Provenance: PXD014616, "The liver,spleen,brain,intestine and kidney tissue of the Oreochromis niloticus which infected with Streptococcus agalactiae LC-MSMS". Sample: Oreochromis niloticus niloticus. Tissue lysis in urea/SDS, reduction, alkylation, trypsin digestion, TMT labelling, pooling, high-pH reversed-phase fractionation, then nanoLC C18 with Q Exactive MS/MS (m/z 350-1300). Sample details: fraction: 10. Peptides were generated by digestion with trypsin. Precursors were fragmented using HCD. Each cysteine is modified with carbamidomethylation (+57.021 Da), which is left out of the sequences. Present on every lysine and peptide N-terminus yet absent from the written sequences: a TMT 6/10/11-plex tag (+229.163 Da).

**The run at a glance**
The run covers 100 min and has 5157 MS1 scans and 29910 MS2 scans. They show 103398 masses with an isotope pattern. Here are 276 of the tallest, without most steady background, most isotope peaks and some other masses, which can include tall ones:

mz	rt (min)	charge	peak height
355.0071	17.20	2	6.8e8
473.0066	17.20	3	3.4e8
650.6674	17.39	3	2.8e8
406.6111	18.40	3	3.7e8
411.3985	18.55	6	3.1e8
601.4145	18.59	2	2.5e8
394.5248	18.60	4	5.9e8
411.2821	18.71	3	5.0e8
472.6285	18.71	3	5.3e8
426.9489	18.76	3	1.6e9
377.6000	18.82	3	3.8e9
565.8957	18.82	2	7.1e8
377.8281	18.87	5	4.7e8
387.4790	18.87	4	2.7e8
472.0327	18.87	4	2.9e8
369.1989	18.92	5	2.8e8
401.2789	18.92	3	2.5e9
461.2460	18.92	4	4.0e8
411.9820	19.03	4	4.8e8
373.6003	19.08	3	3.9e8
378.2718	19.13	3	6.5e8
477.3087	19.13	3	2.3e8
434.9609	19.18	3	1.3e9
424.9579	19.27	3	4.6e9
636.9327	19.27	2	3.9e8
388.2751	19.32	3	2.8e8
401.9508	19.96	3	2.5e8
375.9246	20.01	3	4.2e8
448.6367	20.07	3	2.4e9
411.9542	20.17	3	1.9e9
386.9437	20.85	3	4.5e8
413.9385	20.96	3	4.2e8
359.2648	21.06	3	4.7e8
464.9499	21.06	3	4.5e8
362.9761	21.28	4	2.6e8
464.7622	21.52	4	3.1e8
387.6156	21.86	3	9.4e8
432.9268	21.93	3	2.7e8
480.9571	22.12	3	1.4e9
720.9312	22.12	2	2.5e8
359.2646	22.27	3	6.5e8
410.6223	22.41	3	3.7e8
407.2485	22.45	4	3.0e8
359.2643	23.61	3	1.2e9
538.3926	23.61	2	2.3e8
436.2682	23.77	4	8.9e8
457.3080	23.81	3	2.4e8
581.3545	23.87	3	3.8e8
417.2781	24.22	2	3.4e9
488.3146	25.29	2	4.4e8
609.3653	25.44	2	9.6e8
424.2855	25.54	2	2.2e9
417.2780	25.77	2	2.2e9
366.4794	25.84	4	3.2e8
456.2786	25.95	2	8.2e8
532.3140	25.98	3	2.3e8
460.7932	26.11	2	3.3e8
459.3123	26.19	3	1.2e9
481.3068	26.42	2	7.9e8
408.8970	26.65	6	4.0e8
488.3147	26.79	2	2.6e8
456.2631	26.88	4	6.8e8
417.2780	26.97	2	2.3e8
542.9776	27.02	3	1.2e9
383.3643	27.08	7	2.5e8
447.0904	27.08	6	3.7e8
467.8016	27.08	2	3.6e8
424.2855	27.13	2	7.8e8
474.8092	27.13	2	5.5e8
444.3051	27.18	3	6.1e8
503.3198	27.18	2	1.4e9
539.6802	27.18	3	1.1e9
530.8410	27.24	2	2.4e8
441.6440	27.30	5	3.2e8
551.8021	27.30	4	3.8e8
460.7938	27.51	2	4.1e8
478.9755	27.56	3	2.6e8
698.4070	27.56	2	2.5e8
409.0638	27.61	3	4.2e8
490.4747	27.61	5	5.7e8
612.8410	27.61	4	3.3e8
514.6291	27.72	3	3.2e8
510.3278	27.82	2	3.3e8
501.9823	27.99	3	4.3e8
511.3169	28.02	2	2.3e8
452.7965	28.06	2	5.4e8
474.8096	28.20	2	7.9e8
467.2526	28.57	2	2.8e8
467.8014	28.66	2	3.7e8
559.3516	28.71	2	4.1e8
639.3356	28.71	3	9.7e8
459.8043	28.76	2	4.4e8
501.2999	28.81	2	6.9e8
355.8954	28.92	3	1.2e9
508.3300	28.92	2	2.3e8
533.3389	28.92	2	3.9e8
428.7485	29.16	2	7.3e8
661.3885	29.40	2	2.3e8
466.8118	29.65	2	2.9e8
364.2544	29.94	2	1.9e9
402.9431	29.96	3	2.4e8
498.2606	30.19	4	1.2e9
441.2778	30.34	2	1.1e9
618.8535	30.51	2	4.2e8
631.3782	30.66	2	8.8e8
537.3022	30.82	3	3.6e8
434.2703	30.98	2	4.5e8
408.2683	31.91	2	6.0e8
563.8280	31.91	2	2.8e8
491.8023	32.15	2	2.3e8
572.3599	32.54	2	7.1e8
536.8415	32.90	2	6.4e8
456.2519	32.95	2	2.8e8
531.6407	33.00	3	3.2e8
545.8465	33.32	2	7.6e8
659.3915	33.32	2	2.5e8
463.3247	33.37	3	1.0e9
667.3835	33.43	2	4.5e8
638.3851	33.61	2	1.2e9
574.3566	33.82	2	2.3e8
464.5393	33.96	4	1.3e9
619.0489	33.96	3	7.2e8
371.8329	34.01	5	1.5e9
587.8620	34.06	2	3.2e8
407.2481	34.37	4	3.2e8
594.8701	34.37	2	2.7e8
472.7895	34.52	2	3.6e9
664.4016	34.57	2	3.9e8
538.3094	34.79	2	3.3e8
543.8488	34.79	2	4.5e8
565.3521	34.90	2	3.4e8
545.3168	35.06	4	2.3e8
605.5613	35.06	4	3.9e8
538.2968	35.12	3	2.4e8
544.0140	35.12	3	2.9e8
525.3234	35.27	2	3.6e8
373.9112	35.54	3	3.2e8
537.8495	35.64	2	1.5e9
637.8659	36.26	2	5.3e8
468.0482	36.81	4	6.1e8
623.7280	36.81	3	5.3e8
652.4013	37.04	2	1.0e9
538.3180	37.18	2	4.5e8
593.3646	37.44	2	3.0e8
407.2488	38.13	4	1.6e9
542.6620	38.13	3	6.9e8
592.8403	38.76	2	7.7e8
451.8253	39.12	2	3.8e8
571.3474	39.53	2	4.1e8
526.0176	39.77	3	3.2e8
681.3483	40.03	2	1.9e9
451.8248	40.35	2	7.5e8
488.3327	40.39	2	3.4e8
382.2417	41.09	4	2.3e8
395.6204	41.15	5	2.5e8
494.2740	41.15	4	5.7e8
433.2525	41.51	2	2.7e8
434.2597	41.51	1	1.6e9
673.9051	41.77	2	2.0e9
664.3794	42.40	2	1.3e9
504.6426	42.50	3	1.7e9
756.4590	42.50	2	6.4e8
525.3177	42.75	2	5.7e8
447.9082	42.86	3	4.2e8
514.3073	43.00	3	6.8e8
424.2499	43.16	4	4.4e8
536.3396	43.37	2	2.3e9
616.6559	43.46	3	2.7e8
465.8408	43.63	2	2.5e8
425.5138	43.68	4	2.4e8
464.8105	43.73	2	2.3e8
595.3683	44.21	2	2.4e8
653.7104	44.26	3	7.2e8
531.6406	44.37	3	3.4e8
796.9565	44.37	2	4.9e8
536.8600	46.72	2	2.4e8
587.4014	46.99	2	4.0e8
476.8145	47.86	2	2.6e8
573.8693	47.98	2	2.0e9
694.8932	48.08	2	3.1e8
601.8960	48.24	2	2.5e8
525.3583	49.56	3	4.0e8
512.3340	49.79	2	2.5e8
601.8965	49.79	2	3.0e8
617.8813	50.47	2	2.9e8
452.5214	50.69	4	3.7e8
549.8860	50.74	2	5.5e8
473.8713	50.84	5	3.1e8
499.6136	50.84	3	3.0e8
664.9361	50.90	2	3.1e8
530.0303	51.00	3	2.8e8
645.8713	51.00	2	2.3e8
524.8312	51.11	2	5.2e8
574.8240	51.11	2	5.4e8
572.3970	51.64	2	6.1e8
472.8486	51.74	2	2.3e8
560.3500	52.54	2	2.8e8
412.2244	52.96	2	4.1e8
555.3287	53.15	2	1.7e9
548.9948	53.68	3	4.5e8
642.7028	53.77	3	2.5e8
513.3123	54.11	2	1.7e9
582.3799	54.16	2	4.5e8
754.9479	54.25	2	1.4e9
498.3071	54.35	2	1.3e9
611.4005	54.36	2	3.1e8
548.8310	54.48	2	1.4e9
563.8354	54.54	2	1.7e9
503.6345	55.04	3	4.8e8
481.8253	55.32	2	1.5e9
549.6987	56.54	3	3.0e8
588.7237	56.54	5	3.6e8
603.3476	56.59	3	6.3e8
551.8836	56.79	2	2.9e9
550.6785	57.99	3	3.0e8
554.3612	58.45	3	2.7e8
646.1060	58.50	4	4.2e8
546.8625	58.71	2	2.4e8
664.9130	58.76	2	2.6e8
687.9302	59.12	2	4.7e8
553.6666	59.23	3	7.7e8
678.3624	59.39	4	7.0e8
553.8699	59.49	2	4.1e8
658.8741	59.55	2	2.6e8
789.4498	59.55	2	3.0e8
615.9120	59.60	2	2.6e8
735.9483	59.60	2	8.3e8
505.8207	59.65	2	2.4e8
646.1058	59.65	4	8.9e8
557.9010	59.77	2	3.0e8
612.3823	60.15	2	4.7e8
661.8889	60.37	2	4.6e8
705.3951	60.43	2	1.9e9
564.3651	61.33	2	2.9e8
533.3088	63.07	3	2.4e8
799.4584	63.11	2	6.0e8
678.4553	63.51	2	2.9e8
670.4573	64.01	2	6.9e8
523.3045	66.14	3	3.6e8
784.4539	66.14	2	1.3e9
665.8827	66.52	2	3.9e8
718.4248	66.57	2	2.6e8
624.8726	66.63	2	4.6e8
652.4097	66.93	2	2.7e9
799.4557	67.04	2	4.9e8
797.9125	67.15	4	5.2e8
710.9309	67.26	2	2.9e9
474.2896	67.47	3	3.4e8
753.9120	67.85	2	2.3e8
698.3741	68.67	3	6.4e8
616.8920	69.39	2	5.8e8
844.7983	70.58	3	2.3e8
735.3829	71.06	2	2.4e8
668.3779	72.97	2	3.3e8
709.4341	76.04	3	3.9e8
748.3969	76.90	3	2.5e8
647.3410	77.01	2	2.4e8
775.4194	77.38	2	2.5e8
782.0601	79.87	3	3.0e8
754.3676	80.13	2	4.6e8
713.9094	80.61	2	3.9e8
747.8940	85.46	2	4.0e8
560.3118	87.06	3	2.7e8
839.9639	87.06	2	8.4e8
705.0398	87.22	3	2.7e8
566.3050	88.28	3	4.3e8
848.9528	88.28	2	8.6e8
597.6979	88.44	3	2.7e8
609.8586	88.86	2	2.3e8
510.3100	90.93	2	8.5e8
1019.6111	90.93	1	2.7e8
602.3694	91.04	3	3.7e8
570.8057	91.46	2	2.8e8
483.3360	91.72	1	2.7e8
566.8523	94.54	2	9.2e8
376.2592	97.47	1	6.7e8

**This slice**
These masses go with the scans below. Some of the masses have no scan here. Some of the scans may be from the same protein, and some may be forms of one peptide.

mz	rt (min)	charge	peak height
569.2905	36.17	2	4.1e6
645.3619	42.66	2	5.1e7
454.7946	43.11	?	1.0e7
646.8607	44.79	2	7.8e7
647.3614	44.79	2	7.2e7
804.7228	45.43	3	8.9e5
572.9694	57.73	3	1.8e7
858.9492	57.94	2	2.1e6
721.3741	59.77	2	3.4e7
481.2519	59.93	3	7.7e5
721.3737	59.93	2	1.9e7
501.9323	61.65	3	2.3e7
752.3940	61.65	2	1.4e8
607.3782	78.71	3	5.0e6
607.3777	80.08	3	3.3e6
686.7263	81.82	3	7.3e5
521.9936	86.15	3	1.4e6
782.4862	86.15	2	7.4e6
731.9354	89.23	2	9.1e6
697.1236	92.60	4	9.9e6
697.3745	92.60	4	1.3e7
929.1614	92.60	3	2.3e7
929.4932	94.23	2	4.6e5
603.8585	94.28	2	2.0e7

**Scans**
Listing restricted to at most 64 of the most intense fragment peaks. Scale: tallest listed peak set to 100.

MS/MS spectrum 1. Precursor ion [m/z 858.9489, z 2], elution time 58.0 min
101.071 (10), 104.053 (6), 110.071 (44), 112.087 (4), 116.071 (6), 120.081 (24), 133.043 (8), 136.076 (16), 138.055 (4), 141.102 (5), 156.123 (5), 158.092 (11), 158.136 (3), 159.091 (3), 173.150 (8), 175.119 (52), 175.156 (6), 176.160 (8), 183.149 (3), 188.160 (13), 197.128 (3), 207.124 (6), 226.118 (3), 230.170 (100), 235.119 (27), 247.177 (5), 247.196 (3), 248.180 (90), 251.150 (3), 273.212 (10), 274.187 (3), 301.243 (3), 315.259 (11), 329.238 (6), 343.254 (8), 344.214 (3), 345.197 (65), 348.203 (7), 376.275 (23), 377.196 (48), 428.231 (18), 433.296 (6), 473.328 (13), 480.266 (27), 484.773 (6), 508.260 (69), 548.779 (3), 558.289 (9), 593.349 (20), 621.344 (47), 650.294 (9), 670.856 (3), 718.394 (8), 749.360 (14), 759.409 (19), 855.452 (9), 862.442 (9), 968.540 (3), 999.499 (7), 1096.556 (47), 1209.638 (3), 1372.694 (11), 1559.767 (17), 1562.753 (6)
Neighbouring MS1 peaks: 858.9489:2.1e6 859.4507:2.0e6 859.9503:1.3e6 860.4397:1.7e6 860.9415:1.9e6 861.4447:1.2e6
Matched peaks:
* 104.053 = immonium M
* 110.071 = immonium H
* 112.087 = immonium R-NH3
* 136.076 = immonium Y
* 158.092 = y1-NH3
* 175.119 = y1
* 207.124 = internal PH-CO
* 230.170 = cleaved tag
* 235.119 = internal PH
* 251.150 = internal HI
* 345.197 = b1
* 348.203 = internal LPH
* 377.196 = y3
* 480.266 = a2
* 484.773 = b6^2
* 508.260 = b2
* 548.779 = y10^2
* 593.349 = a3
* 621.344 = b3
* 650.294 = y6
* 670.856 = b10^2
* 718.394 = b4
* 749.360 = y7
* 855.452 = b5
* 862.442 = y8
* 968.540 = b6
* 999.499 = y9
* 1096.556 = y10
* 1209.638 = y11
* 1372.694 = y12
Peptide call: DYLPHIVGTDAMR - 99%

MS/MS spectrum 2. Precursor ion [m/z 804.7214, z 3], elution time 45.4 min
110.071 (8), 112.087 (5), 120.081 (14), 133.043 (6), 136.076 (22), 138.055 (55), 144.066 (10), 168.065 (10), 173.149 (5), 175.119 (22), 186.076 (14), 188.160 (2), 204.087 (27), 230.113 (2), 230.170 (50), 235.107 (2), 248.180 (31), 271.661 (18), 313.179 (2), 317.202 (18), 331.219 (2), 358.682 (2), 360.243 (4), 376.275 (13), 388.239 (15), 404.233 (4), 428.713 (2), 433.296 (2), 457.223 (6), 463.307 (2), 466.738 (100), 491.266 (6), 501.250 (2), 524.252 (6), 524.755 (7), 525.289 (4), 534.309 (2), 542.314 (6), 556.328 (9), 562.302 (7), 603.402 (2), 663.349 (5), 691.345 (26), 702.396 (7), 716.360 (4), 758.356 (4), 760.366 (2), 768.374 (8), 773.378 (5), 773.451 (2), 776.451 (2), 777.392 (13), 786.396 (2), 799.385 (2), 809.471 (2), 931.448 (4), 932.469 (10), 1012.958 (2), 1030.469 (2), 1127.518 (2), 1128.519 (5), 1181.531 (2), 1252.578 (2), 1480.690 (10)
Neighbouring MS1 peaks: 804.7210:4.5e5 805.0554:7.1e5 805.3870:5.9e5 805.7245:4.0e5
Matched peaks:
* 112.087 = immonium R-NH3
* 120.081 = immonium F
* 133.043 = immonium C(cam)
* 136.076 = immonium Y
* 175.119 = y1
* 230.170 = cleaved tag
* 271.661 = y4^2
* 317.202 = b1
* 331.219 = y2
* 360.243 = a2
* 388.239 = b2
* 466.738 = y8^2
* 524.252 = y9^2
* 524.755 = y9^2 isotope
* 525.289 = y4-NH3
* 542.314 = y4
* 556.328 = b4
* 716.360 = b5
* 768.374 = y7-NH3
* 773.378 = b6
* 931.448 = b8
* 932.469 = y8
* 1012.958 = y19^2
* 1030.469 = y9-NH3
* 1252.578 = b11
* 1480.690 = b13
Peptide call: SAPACGTGYSALN[+0.9840]FGGEPNRR - 99%

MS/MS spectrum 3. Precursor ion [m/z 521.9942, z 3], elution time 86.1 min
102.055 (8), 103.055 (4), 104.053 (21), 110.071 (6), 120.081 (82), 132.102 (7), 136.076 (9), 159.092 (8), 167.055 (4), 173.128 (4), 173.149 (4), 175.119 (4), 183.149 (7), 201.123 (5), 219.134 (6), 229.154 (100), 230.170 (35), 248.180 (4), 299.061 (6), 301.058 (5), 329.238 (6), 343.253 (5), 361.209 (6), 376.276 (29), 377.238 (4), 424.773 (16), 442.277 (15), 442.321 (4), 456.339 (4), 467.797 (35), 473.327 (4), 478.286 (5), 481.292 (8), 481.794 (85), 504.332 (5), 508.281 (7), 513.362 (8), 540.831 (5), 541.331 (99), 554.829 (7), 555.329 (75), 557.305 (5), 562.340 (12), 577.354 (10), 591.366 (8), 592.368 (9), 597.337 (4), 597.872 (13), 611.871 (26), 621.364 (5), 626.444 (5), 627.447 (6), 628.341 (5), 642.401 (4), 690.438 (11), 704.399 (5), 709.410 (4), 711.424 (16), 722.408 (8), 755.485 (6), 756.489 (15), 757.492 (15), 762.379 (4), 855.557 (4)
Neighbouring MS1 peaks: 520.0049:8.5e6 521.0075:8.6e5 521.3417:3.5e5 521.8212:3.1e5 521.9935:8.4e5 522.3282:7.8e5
Matched peaks:
* 120.081 = immonium F
* 132.102 = y1
* 229.154 = y2
* 230.170 = cleaved tag
* 424.773 = b3^2
* 481.794 = b4^2
* 555.329 = b5^2
* 611.871 = b6^2
Peptide call: KFNNFLLPL - 98%

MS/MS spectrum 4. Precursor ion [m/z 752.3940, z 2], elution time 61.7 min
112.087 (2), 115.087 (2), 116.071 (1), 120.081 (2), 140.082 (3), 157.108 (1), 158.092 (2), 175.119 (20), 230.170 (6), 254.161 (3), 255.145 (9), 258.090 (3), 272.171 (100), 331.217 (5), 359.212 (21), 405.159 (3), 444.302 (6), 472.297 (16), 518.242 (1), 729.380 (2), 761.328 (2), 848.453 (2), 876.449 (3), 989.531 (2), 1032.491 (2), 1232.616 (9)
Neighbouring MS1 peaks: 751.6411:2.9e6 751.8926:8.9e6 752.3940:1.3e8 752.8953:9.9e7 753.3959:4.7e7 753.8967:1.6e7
Matched peaks:
* 112.087 = immonium R-NH3
* 120.081 = immonium F
* 157.108 = y1-H2O
* 158.092 = y1-NH3
* 175.119 = y1
* 230.170 = cleaved tag
* 254.161 = y2-H2O
* 255.145 = y2-NH3
* 258.090 = internal PC
* 272.171 = y2
* 331.217 = a1
* 359.212 = b1
* 405.159 = internal PCF
* 444.302 = a2
* 472.297 = b2
* 518.242 = internal IPCF
* 729.380 = b4
* 848.453 = a5
* 876.449 = b5
* 989.531 = b6
* 1032.491 = y9
* 1232.616 = b9
Peptide call: EIPCFIAGDPR - 99%

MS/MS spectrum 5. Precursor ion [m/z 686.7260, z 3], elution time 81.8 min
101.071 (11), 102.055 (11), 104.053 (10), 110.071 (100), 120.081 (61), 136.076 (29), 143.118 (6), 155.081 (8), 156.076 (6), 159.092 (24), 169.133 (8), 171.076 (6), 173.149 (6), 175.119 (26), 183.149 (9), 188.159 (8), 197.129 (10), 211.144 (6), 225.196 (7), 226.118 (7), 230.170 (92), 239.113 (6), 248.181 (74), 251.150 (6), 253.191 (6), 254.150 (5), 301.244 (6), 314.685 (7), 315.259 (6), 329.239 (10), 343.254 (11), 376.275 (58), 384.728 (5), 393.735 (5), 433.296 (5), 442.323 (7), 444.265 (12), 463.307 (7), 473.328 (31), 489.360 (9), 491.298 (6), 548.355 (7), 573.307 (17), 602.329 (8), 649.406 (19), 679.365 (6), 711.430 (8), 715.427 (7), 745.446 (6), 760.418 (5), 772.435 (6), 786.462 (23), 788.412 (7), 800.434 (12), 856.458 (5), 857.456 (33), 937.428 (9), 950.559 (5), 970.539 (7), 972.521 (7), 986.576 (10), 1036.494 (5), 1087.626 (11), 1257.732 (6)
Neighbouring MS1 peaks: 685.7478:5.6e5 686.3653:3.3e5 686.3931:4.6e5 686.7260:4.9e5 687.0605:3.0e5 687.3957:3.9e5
Matched peaks:
* 102.055 = immonium E
* 110.071 = immonium H
* 120.081 = immonium F
* 175.119 = y1
* 230.170 = cleaved tag
* 301.244 = a1
* 329.239 = b1
* 384.728 = y6-H2O^2
* 393.735 = y6^2
* 444.265 = b2
* 548.355 = y4
* 573.307 = b3
* 649.406 = y5
* 772.435 = a5
* 786.462 = y6
* 800.434 = b5
* 856.458 = y15-NH3^2
* 857.456 = b6
* 970.539 = b7
* 986.576 = y8
* 1087.626 = y9
* 1257.732 = y11
Peptide call: VDENIGLTSLHTLFLR isolated at M+1 - 99%

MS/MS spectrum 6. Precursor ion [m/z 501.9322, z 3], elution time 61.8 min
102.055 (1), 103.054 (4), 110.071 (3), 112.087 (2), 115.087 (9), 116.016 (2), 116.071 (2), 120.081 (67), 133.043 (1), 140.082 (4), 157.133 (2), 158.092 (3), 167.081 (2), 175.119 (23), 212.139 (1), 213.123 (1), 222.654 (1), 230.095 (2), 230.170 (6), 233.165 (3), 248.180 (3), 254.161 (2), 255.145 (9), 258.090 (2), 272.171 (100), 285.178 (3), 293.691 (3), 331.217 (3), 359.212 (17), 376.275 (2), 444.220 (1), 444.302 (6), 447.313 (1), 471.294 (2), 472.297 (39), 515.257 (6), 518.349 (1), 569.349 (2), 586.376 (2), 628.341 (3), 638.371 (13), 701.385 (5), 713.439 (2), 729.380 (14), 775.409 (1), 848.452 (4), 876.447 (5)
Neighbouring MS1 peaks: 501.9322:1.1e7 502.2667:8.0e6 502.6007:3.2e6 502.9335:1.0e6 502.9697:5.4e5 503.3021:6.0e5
The same neutral mass as scan 4, at another charge and at about the same time. The peaks in common include scan 4's b1, b2, b4, b5, y1 and y2.
Matched peaks:
* 102.055 = immonium E
* 112.087 = immonium R-NH3
* 120.081 = immonium F
* 133.043 = immonium C(cam)
* 158.092 = y1-NH3
* 175.119 = y1
* 230.095 = internal PC-CO
* 230.170 = cleaved tag
* 254.161 = y2-H2O
* 255.145 = y2-NH3
* 258.090 = internal PC
* 272.171 = y2
* 331.217 = a1
* 359.212 = b1
* 444.220 = y4
* 444.302 = a2
* 472.297 = b2
* 515.257 = y5
* 569.349 = b3
* 628.341 = y6
* 701.385 = a4
* 729.380 = b4
* 775.409 = y7
* 848.452 = a5
* 876.447 = b5
Peptide call: EIPCFIAGDPR - 99%

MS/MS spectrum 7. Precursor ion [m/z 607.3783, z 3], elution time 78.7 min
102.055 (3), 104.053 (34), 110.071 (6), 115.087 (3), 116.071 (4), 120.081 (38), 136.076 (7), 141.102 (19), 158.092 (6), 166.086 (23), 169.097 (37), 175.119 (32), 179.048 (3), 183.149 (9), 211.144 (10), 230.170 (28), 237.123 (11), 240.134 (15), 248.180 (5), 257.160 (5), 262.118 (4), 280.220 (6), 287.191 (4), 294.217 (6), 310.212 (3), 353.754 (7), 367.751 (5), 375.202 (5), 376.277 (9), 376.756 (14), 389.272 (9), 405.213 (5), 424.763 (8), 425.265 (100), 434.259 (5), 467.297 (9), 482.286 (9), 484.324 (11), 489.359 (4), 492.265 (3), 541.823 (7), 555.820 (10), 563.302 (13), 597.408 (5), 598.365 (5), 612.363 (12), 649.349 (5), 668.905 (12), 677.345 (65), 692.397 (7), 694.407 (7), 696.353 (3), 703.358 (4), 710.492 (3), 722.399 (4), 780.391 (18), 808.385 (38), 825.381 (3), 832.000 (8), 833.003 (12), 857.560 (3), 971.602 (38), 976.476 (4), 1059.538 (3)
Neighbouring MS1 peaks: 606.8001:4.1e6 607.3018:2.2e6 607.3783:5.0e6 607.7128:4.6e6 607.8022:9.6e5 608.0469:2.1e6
Matched peaks:
* 120.081 = immonium F
* 158.092 = y1-NH3
* 175.119 = y1
* 230.170 = cleaved tag
* 257.160 = y2-NH3
* 294.217 = b1^2
* 310.212 = internal PLV
* 367.751 = b2^2
* 375.202 = internal NFL
* 425.265 = b3^2
* 467.297 = y4-NH3
* 482.286 = b4^2
* 484.324 = y4
* 555.820 = b5^2
* 597.408 = y5
* 612.363 = b6^2
* 668.905 = b7^2
* 710.492 = y6
* 857.560 = y7
* 971.602 = y8
Peptide call: KFN[+0.9840]NFLLPLVR - 99%

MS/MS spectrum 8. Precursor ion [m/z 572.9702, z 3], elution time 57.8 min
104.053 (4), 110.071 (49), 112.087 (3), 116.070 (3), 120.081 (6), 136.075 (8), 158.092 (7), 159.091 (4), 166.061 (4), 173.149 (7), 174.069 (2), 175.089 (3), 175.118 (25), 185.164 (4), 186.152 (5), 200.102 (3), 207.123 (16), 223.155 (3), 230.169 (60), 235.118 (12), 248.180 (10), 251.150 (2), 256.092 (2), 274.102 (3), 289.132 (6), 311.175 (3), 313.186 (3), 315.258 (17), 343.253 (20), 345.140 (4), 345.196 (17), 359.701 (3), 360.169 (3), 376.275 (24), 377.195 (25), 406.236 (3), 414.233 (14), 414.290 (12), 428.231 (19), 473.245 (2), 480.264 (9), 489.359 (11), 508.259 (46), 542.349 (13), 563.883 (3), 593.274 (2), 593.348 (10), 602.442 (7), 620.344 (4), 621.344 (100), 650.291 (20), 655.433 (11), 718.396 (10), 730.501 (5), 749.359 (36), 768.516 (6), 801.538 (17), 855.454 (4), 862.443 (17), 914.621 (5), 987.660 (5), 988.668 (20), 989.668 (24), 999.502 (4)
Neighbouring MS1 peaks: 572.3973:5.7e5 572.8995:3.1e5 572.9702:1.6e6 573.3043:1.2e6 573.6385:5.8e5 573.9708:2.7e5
Same neutral mass as scan 1, in a different charge state and at about the same time. Recurring here: scan 1's b4, b5, y1, y3, y6, y7, y8 and y9.
Matched peaks:
* 104.053 = immonium M
* 110.071 = immonium H
* 112.087 = immonium R-NH3
* 136.075 = immonium Y
* 158.092 = y1-NH3
* 175.118 = y1
* 207.123 = internal PH-CO
* 223.155 = internal HI-CO
* 230.169 = cleaved tag
* 235.118 = internal PH
* 251.150 = internal HI
* 256.092 = internal GTD-H2O
* 274.102 = internal GTD
* 289.132 = y2-NH3
* 345.140 = internal GTDA
* 345.196 = b1
* 360.169 = y3-NH3
* 377.195 = y3
* 428.231 = b5^2
* 480.264 = a2
* 508.259 = b2
* 593.274 = y5
* 593.348 = a3
* 621.344 = b3
* 650.291 = y6
* 718.396 = b4
* 749.359 = y7
* 855.454 = b5
* 862.443 = y8
* 999.502 = y9
Peptide call: DYLPHIVGTDAMR - 99%

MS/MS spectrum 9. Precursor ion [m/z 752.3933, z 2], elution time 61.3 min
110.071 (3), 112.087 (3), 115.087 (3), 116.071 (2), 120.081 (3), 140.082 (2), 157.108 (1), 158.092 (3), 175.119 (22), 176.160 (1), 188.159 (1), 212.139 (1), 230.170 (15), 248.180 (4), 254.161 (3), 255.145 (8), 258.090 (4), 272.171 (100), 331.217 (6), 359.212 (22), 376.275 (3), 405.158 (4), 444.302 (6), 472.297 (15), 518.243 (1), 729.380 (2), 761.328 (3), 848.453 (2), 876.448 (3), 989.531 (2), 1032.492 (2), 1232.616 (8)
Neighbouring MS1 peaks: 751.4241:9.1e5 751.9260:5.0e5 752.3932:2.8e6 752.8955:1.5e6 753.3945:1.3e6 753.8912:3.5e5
Same precursor as scan 4 and at about the same time. Shared peaks include scan 4's b2, b4, b5, b6, b9, y1, y2 and y9.
Matched peaks:
* 112.087 = immonium R-NH3
* 120.081 = immonium F
* 157.108 = y1-H2O
* 158.092 = y1-NH3
* 175.119 = y1
* 230.170 = cleaved tag
* 254.161 = y2-H2O
* 255.145 = y2-NH3
* 258.090 = internal PC
* 272.171 = y2
* 331.217 = a1
* 359.212 = b1
* 405.158 = internal PCF
* 444.302 = a2
* 472.297 = b2
* 518.243 = internal IPCF
* 729.380 = b4
* 848.453 = a5
* 876.448 = b5
* 989.531 = b6
* 1032.492 = y9
* 1232.616 = b9
Peptide call: EIPCFIAGDPR - 99%

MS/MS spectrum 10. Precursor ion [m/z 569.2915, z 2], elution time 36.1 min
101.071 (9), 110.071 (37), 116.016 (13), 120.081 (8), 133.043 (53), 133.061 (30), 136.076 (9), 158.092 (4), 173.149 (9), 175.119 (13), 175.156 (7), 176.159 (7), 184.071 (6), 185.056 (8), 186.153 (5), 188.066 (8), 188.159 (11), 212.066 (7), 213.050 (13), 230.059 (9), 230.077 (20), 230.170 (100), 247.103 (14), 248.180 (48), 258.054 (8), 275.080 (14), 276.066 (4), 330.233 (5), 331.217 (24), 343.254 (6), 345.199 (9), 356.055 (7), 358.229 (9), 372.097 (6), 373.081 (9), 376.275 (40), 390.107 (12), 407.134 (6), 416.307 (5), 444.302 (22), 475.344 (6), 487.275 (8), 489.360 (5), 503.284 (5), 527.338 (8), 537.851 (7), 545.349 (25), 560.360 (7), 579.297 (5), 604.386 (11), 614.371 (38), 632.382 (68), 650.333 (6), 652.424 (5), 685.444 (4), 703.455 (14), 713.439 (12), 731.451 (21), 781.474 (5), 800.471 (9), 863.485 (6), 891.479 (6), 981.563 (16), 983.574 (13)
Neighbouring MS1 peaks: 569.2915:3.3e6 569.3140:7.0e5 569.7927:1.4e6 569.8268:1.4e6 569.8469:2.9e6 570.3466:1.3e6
Matched peaks:
* 133.043 = immonium C(cam)
* 133.061 = y1
* 230.077 = y2-NH3
* 230.170 = cleaved tag
* 247.103 = y2
* 331.217 = b1
* 390.107 = y3-NH3
* 407.134 = y3
* 416.307 = a2
* 444.302 = b2
* 527.338 = b3-H2O
* 545.349 = b3
* 604.386 = a4
* 614.371 = b4-H2O
* 632.382 = b4
* 703.455 = a5
* 713.439 = b5-H2O
* 731.451 = b5
* 863.485 = a6
* 891.479 = b6
Peptide call: TITSVCNN - 99%

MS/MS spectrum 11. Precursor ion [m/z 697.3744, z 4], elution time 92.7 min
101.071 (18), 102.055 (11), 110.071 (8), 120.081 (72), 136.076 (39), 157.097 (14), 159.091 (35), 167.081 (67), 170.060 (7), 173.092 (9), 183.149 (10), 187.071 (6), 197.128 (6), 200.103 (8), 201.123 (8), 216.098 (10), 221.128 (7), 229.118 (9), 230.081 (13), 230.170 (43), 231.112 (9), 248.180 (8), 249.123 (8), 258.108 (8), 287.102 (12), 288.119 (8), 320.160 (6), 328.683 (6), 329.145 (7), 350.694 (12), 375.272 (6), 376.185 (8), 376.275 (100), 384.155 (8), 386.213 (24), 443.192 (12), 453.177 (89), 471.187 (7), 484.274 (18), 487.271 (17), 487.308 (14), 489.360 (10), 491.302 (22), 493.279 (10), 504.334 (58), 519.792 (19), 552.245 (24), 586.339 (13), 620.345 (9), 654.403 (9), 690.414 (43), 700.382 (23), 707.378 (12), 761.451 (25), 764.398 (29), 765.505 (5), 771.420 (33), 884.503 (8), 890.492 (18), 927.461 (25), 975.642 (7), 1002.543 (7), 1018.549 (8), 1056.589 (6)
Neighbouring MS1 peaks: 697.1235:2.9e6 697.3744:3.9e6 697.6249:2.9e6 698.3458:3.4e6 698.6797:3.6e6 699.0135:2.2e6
Matched peaks:
* 101.071 = immonium Q
* 102.055 = immonium E
* 120.081 = immonium F
* 136.076 = immonium Y
* 230.170 = cleaved tag
* 320.160 = internal TAF
* 376.185 = internal FLD
* 376.275 = y1
* 487.271 = b2
* 491.302 = y2
* 586.339 = b3
* 620.345 = y3
* 700.382 = b4
* 707.378 = y4
* 764.398 = y5
* 771.420 = b5
* 884.503 = b6
* 927.461 = y6
* 1056.589 = b8
Peptide call: EQVNALTAFLDLSQVYGSEDK isolated at M+1 - 98%

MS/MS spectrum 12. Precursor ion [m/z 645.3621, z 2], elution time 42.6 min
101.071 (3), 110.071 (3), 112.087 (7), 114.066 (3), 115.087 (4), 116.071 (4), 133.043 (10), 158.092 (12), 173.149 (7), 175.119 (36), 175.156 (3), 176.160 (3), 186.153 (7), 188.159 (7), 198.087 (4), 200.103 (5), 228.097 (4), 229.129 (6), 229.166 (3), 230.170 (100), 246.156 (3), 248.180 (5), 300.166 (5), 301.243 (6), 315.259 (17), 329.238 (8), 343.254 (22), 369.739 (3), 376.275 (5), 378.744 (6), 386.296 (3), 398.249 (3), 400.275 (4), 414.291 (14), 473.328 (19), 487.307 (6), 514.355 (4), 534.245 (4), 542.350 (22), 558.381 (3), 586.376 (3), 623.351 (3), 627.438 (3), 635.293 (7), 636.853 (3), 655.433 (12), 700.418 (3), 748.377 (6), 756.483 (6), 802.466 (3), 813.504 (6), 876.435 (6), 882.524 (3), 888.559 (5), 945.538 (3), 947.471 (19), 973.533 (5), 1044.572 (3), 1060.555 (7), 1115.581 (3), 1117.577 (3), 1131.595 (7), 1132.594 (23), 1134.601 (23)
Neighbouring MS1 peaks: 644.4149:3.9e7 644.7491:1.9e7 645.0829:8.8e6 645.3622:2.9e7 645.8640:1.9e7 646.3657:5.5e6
Matched peaks:
* 101.071 = immonium Q
* 112.087 = immonium R-NH3
* 133.043 = immonium C(cam)
* 158.092 = y1-NH3
* 175.119 = y1
* 229.129 = y2-NH3
* 230.170 = cleaved tag
* 246.156 = y2
* 300.166 = y3-NH3
* 315.259 = a1
* 343.254 = b1
* 386.296 = a2
* 414.291 = b2
* 514.355 = a3
* 534.245 = y5
* 542.350 = b3
* 627.438 = a4
* 635.293 = y6
* 636.853 = precursor-NH3^2
* 655.433 = b4
* 748.377 = y7
* 756.483 = b5
* 813.504 = b6
* 876.435 = y8
* 945.538 = a7
* 947.471 = y9
* 973.533 = b7
* 1044.572 = b8
Peptide call: LAQITGCAAR - 99%

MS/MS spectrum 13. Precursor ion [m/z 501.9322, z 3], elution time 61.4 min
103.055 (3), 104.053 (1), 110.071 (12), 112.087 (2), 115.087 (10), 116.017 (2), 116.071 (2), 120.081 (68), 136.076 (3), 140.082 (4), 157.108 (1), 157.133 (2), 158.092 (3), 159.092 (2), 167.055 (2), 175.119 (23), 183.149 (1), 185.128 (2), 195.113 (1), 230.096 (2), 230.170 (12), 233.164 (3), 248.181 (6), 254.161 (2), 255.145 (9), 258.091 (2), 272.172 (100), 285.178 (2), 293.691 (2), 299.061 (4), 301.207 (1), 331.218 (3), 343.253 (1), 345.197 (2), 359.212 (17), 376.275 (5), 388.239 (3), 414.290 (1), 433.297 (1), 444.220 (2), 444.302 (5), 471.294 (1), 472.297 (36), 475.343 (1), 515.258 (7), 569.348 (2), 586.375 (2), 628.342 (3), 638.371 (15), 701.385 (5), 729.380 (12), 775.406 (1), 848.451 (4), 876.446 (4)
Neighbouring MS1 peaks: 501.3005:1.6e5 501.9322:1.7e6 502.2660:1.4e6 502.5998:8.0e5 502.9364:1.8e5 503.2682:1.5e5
Same precursor as scan 6 and at about the same time. Shared peaks include that scan's b4, b5, y1, y2, y4, y5, y6 and y7.
Matched peaks:
* 112.087 = immonium R-NH3
* 120.081 = immonium F
* 157.108 = y1-H2O
* 157.133 = internal IA-CO
* 158.092 = y1-NH3
* 175.119 = y1
* 185.128 = internal IA
* 230.096 = internal PC-CO
* 230.170 = cleaved tag
* 254.161 = y2-H2O
* 255.145 = y2-NH3
* 258.091 = internal PC
* 272.172 = y2
* 331.218 = a1
* 359.212 = b1
* 444.220 = y4
* 444.302 = a2
* 472.297 = b2
* 515.258 = y5
* 569.348 = b3
* 628.342 = y6
* 701.385 = a4
* 729.380 = b4
* 775.406 = y7
* 848.451 = a5
* 876.446 = b5
Peptide call: EIPCFIAGDPR - 99%

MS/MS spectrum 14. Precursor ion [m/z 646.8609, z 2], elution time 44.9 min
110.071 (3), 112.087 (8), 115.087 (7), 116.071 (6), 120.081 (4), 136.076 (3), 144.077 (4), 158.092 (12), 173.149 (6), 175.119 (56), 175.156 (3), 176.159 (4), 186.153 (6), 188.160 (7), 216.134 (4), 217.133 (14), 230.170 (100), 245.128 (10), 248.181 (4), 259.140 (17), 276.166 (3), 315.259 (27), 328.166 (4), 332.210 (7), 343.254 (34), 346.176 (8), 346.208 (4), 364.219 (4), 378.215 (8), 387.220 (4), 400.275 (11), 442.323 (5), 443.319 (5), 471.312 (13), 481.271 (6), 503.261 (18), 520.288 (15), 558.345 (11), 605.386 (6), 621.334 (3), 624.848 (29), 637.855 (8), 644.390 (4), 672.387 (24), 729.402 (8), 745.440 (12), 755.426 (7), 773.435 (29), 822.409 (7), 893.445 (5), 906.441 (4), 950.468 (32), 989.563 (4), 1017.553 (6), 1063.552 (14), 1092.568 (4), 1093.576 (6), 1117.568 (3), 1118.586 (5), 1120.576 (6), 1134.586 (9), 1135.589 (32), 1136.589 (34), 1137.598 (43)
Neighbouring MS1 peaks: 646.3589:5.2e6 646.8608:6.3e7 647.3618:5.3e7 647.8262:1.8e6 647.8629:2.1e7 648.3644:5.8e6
Matched peaks:
* 112.087 = immonium R-NH3
* 120.081 = immonium F
* 158.092 = y1-NH3
* 175.119 = y1
* 217.133 = internal PF-CO
* 230.170 = cleaved tag
* 245.128 = internal PF
* 259.140 = y2-NH3
* 276.166 = y2
* 315.259 = a1
* 328.166 = internal TPF-H2O
* 343.254 = b1
* 346.176 = internal TPF
* 400.275 = b2
* 443.319 = a3
* 471.312 = b3
* 503.261 = y4-NH3
* 520.288 = y4
* 558.345 = b4
* 621.334 = y5
* 637.855 = precursor-H2O^2
* 644.390 = a5
* 672.387 = b5
* 745.440 = a6
* 755.426 = b6-H2O
* 773.435 = b6
* 822.409 = y7
* 893.445 = y8
* 950.468 = y9
* 989.563 = a8
* 1017.553 = b8
Peptide call: LGASNTPFTR - 99%

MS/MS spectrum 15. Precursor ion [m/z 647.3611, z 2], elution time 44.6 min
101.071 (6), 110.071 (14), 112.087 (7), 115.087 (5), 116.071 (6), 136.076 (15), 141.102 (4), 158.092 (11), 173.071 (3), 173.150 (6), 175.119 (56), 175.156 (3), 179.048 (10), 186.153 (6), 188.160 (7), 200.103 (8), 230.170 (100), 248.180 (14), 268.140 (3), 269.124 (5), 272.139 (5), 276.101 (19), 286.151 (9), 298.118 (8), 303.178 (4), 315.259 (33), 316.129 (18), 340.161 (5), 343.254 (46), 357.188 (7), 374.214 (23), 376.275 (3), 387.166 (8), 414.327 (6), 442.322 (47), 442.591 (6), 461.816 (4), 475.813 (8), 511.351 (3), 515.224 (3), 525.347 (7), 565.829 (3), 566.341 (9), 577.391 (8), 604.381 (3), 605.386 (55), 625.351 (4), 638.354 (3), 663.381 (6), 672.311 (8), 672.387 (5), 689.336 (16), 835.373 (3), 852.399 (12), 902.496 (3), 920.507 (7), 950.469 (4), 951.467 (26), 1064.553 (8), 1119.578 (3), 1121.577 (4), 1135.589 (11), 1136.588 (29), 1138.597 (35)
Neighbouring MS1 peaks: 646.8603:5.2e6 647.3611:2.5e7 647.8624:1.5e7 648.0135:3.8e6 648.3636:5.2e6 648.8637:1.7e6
Matched peaks:
* 112.087 = immonium R-NH3
* 158.092 = y1-NH3
* 175.119 = y1
* 230.170 = cleaved tag
* 315.259 = a1
* 343.254 = b1
* 638.354 = precursor-NH3^2
* 672.387 = b5
* 950.469 = y9
* 951.467 = y9 isotope
Peptide call: LGASNTPFTR isolated at M+1 - 25%; alternatively none of these - 75%

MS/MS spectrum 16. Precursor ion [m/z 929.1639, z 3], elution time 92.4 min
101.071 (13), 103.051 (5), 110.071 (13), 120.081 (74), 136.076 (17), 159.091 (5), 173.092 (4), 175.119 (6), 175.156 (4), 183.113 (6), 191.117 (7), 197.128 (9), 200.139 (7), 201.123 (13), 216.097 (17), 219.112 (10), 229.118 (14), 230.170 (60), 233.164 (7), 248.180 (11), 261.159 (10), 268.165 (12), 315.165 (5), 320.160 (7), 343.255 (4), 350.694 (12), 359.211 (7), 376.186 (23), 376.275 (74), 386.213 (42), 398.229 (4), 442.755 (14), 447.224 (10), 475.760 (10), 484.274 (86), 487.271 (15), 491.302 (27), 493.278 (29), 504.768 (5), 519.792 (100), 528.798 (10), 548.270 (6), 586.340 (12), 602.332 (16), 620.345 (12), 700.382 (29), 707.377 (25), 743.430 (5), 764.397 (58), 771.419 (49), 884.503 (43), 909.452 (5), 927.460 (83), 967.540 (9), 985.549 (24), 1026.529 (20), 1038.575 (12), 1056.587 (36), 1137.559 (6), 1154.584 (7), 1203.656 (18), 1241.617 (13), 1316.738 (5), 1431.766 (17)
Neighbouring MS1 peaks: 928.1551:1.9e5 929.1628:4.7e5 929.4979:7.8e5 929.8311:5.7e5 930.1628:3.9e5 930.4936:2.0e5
Matched peaks:
* 101.071 = immonium Q
* 120.081 = immonium F
* 136.076 = immonium Y
* 173.092 = internal TA
* 183.113 = internal LS-H2O
* 191.117 = internal AF-CO
* 201.123 = internal LS
* 216.097 = internal SQ
* 219.112 = internal AF
* 229.118 = internal LD
* 230.170 = cleaved tag
* 233.164 = internal FL-CO
* 261.159 = internal FL
* 315.165 = internal SQV
* 320.160 = internal TAF
* 359.211 = b1
* 376.186 = internal FLD
* 376.275 = y1
* 447.224 = internal AFLD
* 487.271 = b2
* 491.302 = y2
* 504.768 = y7-H2O^2
* 586.340 = b3
* 602.332 = y3-H2O
* 620.345 = y3
* 700.382 = b4
* 707.377 = y4
* 764.397 = y5
* 771.419 = b5
* 884.503 = b6
* 909.452 = y6-H2O
* 927.460 = y6
* 967.540 = b7-H2O
* 985.549 = b7
* 1026.529 = y7
* 1038.575 = b8-H2O
* 1056.587 = b8
* 1137.559 = y8-NH3
* 1154.584 = y8
* 1203.656 = b9
* 1241.617 = y9
* 1316.738 = b10
* 1431.766 = b11
Peptide call: EQVNALTAFLDLSQVYGSEDK - 99%

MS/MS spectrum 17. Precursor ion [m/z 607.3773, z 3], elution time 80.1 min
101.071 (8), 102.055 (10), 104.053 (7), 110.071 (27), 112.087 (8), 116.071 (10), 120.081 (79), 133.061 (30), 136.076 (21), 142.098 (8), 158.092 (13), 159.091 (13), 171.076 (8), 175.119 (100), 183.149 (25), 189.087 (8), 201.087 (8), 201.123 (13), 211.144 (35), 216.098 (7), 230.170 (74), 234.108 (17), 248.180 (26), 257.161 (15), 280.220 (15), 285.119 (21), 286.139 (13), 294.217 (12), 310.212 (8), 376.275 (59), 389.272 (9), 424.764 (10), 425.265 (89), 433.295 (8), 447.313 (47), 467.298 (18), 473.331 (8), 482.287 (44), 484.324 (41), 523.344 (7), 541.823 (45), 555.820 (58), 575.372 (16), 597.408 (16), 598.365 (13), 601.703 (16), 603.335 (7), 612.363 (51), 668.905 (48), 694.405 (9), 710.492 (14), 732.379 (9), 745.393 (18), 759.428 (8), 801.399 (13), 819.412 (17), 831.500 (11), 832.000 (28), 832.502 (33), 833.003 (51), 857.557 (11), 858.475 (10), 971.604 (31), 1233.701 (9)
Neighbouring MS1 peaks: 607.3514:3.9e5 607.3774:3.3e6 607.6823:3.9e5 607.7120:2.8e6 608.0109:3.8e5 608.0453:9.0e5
The same precursor as scan 7. The peaks in common include scan 7's b6^2, b7^2, y1, y4, y5, y6, y7 and y8.
Matched peaks:
* 112.087 = immonium R-NH3
* 120.081 = immonium F
* 158.092 = y1-NH3
* 175.119 = y1
* 183.149 = internal LP-CO
* 211.144 = internal LP
* 230.170 = cleaved tag
* 257.161 = y2-NH3
* 294.217 = b1^2
* 310.212 = internal PLV
* 425.265 = b3^2
* 467.298 = y4-NH3
* 482.287 = b4^2
* 484.324 = y4
* 555.820 = b5^2
* 597.408 = y5
* 601.703 = precursor-NH3^3
* 612.363 = b6^2
* 668.905 = b7^2
* 710.492 = y6
* 832.502 = b3-NH3
* 857.557 = y7
* 971.604 = y8
* 1233.701 = y10
Peptide call: KFN[+0.9840]NFLLPLVR - 98%

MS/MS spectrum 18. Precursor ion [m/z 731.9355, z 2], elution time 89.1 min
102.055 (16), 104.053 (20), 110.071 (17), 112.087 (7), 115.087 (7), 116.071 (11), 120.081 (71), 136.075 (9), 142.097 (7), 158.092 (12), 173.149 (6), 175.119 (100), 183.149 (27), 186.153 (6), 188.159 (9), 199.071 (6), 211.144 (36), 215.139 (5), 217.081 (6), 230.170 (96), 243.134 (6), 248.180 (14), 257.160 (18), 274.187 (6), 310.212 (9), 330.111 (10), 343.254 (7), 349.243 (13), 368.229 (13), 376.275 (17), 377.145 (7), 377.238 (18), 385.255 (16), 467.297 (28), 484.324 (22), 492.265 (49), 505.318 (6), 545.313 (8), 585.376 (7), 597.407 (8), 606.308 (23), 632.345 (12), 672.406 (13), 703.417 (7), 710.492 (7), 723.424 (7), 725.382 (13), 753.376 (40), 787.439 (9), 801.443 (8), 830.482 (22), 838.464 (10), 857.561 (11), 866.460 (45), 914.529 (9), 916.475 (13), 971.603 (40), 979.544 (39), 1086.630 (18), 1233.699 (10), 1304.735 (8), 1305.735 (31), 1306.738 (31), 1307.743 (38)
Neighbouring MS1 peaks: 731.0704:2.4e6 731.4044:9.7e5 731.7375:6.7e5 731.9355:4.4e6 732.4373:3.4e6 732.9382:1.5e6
Against scan 17, this peptide measures about 357.25 Da lighter. Shared peaks include scan 17's y1, y4, y5, y6, y7 and y8.
Matched peaks:
* 112.087 = immonium R-NH3
* 120.081 = immonium F
* 158.092 = y1-NH3
* 175.119 = y1
* 183.149 = internal LP-CO
* 211.144 = internal LP
* 230.170 = cleaved tag
* 257.160 = y2-NH3
* 274.187 = y2
* 310.212 = internal PLV
* 349.243 = a1
* 377.145 = internal N[+0.9840]NF
* 377.238 = b1
* 467.297 = y4-NH3
* 484.324 = y4
* 492.265 = b2
* 597.407 = y5
* 606.308 = b3
* 710.492 = y6
* 723.424 = precursor-NH3^2
* 725.382 = a4
* 753.376 = b4
* 838.464 = a5
* 857.561 = y7
* 866.460 = b5
* 971.603 = y8
* 979.544 = b6
* 1086.630 = y9
Peptide call: FN[+0.9840]NFLLPLVR - 99%

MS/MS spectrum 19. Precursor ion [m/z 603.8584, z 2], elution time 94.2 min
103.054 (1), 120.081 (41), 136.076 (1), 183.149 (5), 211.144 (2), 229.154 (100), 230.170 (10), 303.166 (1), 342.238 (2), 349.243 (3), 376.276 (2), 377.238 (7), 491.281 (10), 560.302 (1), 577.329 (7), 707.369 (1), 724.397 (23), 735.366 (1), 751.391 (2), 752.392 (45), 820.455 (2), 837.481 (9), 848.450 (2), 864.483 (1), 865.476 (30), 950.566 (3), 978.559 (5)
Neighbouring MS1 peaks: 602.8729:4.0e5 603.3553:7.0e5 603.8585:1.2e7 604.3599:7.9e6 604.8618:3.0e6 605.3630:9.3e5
Matched peaks:
* 120.081 = immonium F
* 211.144 = y2-H2O
* 229.154 = y2
* 230.170 = cleaved tag
* 342.238 = y3
* 349.243 = a1
* 377.238 = b1
* 491.281 = b2
* 577.329 = a3
* 724.397 = a4
* 735.366 = b4-NH3
* 752.392 = b4
* 837.481 = a5
* 848.450 = b5-NH3
* 865.476 = b5
* 950.566 = a6
* 978.559 = b6
Peptide call: FNNFLLPL - 99%

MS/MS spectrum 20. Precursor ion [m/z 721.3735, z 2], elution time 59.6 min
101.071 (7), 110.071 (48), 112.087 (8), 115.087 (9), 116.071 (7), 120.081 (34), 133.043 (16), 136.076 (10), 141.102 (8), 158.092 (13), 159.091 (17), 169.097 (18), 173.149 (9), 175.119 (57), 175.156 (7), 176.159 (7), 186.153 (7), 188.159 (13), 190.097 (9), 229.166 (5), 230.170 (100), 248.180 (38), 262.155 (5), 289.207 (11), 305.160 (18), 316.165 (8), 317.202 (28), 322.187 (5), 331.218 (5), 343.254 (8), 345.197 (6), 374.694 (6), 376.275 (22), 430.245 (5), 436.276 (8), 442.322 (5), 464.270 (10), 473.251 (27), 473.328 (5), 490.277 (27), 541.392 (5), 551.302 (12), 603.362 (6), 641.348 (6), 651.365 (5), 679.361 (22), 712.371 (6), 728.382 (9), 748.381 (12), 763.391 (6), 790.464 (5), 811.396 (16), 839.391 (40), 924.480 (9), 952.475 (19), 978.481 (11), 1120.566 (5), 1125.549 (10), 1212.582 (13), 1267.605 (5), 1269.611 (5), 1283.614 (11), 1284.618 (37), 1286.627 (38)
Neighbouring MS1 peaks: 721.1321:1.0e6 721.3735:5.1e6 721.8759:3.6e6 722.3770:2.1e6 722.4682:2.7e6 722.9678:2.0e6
Matched peaks:
* 101.071 = immonium Q
* 112.087 = immonium R-NH3
* 120.081 = immonium F
* 133.043 = immonium C(cam)
* 158.092 = y1-NH3
* 175.119 = y1
* 230.170 = cleaved tag
* 289.207 = a1
* 305.160 = y2-NH3
* 316.165 = internal PAF
* 317.202 = b1
* 322.187 = y2
* 436.276 = a2
* 464.270 = b2
* 473.251 = y4-NH3
* 490.277 = y4
* 551.302 = b3
* 603.362 = y5
* 651.365 = a4
* 679.361 = b4
* 712.371 = precursor-H2O^2
* 763.391 = y6
* 811.396 = a5
* 839.391 = b5
* 924.480 = a6
* 952.475 = b6
* 978.481 = y8
* 1120.566 = b8
* 1125.549 = y9
Peptide call: SFSQCIPAFR - 99%

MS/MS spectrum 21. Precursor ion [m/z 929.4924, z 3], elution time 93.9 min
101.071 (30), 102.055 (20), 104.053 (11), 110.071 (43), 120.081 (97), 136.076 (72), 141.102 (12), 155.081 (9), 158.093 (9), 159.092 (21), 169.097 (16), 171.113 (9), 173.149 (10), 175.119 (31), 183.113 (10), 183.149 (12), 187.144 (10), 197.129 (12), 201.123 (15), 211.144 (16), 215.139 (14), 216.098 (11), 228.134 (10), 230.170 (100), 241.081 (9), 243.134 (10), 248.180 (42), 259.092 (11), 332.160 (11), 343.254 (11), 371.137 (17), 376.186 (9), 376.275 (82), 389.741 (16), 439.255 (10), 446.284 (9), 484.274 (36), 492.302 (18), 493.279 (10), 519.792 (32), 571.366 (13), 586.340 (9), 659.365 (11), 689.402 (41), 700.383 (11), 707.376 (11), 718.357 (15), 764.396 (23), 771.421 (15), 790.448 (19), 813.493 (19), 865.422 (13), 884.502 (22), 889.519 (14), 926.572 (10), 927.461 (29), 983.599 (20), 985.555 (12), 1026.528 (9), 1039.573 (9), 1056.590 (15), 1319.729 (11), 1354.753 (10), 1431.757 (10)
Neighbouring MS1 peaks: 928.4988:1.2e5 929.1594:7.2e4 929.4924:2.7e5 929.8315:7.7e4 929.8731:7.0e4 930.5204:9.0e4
Matched peaks:
* 101.071 = immonium Q
* 102.055 = immonium E
* 120.081 = immonium F
* 136.076 = immonium Y
* 230.170 = cleaved tag
* 376.186 = internal FLD
* 376.275 = y1
* 586.340 = b3
* 700.383 = b4
* 707.376 = y4
* 764.396 = y5
* 771.421 = b5
* 884.502 = b6
* 927.461 = y6
* 985.555 = b7
* 1026.528 = y7
* 1039.573 = b8-NH3
* 1056.590 = b8
* 1431.757 = b11
Peptide call: EQVNALTAFLDLSQVYGSEDK isolated at M+1 - 98%

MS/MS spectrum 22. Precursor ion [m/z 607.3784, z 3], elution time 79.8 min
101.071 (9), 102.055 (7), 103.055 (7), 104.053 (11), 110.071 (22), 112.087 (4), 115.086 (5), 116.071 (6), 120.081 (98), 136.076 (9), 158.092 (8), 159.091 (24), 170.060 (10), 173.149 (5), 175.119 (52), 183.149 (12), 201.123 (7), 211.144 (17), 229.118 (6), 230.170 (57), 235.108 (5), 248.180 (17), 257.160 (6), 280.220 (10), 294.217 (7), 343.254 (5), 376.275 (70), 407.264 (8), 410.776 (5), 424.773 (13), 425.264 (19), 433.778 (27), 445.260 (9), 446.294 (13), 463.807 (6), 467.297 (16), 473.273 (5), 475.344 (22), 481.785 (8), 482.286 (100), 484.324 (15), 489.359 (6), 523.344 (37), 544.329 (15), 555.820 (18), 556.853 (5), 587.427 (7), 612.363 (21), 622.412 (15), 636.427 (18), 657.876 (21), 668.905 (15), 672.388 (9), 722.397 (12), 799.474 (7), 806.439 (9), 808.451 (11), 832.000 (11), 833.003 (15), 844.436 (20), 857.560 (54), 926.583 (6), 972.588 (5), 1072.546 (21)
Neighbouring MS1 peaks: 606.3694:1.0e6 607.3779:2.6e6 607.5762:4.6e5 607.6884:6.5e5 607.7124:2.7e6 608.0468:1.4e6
The same precursor as scan 7. A modification may sit on another residue here, which would move the fragments between the two sites. Shared peaks include scan 7's b1^2, b4^2, b5^2, b6^2, b7^2, y1, y4 and y7.
Matched peaks:
* 112.087 = immonium R-NH3
* 120.081 = immonium F
* 158.092 = y1-NH3
* 175.119 = y1
* 230.170 = cleaved tag
* 257.160 = y2-NH3
* 294.217 = b1^2
* 424.773 = b3^2
* 467.297 = y4-NH3
* 482.286 = b4^2
* 484.324 = y4
* 555.820 = b5^2
* 587.427 = b1
* 612.363 = b6^2
* 668.905 = b7^2
* 857.560 = y7
* 972.588 = y8
Peptide call: KFNN[+0.9840]FLLPLVR - 98%

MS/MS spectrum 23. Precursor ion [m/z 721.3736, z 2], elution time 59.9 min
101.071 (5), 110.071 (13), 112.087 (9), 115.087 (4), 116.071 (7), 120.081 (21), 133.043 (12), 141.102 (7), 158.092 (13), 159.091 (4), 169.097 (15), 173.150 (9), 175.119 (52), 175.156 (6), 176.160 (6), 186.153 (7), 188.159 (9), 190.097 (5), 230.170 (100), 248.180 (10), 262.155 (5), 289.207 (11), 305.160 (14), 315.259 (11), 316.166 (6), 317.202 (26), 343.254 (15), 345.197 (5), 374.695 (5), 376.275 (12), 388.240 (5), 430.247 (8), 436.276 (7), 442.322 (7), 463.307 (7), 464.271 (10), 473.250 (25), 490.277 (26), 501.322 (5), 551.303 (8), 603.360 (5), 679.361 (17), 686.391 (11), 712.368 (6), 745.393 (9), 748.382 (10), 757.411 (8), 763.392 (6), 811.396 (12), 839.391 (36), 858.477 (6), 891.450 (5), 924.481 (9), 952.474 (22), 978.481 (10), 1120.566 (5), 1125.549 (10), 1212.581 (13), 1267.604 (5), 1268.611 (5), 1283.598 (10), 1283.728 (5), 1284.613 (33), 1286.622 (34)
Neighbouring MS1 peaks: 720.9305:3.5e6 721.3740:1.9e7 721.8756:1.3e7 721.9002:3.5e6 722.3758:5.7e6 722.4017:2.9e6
The same precursor as scan 20 and at about the same time. Shared peaks include scan 20's b6, b8, y1, y4, y5, y6, y8 and y9.
Matched peaks:
* 101.071 = immonium Q
* 112.087 = immonium R-NH3
* 120.081 = immonium F
* 133.043 = immonium C(cam)
* 141.102 = internal PA-CO
* 158.092 = y1-NH3
* 169.097 = internal PA
* 175.119 = y1
* 230.170 = cleaved tag
* 289.207 = a1
* 305.160 = y2-NH3
* 316.166 = internal PAF
* 317.202 = b1
* 436.276 = a2
* 464.271 = b2
* 473.250 = y4-NH3
* 490.277 = y4
* 551.303 = b3
* 603.360 = y5
* 679.361 = b4
* 712.368 = precursor-H2O^2
* 763.392 = y6
* 811.396 = a5
* 839.391 = b5
* 891.450 = y7
* 924.481 = a6
* 952.474 = b6
* 978.481 = y8
* 1120.566 = b8
* 1125.549 = y9
Peptide call: SFSQCIPAFR - 99%

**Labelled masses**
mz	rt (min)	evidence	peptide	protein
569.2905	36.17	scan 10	TITSVCNN	mpx
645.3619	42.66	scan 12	LAQITGCAAR	mpx
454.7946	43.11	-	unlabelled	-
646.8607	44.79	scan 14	LGASNTPFTR	mpx
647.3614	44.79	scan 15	LGASNTPFTR isolated at M+1 (only a guess)	mpx, if the peptide is right
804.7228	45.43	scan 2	SAPACGTGYSALN[+0.9840]FGGEPNRR	mpx
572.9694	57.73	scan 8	DYLPHIVGTDAMR	mpx
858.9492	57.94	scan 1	DYLPHIVGTDAMR	mpx
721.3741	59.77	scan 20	SFSQCIPAFR	mpx
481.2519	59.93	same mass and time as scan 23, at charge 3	SFSQCIPAFR	mpx
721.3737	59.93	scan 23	SFSQCIPAFR	mpx
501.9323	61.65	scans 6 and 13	EIPCFIAGDPR	mpx
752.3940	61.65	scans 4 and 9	EIPCFIAGDPR	mpx
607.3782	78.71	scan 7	KFN[+0.9840]NFLLPLVR	mpx
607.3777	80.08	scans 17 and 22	KFNN[+0.9840]FLLPLVR	mpx
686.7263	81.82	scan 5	VDENIGLTSLHTLFLR isolated at M+1	mpx
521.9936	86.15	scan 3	KFNNFLLPL	mpx
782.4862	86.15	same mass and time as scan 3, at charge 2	KFNNFLLPL	mpx
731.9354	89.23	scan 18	FN[+0.9840]NFLLPLVR	mpx
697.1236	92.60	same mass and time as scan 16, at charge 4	EQVNALTAFLDLSQVYGSEDK	mpx
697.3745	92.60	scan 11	EQVNALTAFLDLSQVYGSEDK isolated at M+1	mpx
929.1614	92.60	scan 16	EQVNALTAFLDLSQVYGSEDK	mpx
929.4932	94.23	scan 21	EQVNALTAFLDLSQVYGSEDK isolated at M+1	mpx
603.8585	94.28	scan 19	FNNFLLPL	mpx

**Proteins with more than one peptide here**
- Scans 1, 2, 3, 4, 5, 6, 7, 8, 9, 10, 11, 12, 13, 14, 16, 17, 18, 19, 20, 21, 22 and 23: 13 peptides of Myeloid-specific peroxidase (mpx, I3J6I9). These scans cover residues 125-134, 151-158, 164-173, 194-204, 280-331, 384-410 and 450-462 of its 810 residues. Scan 15 may belong here too.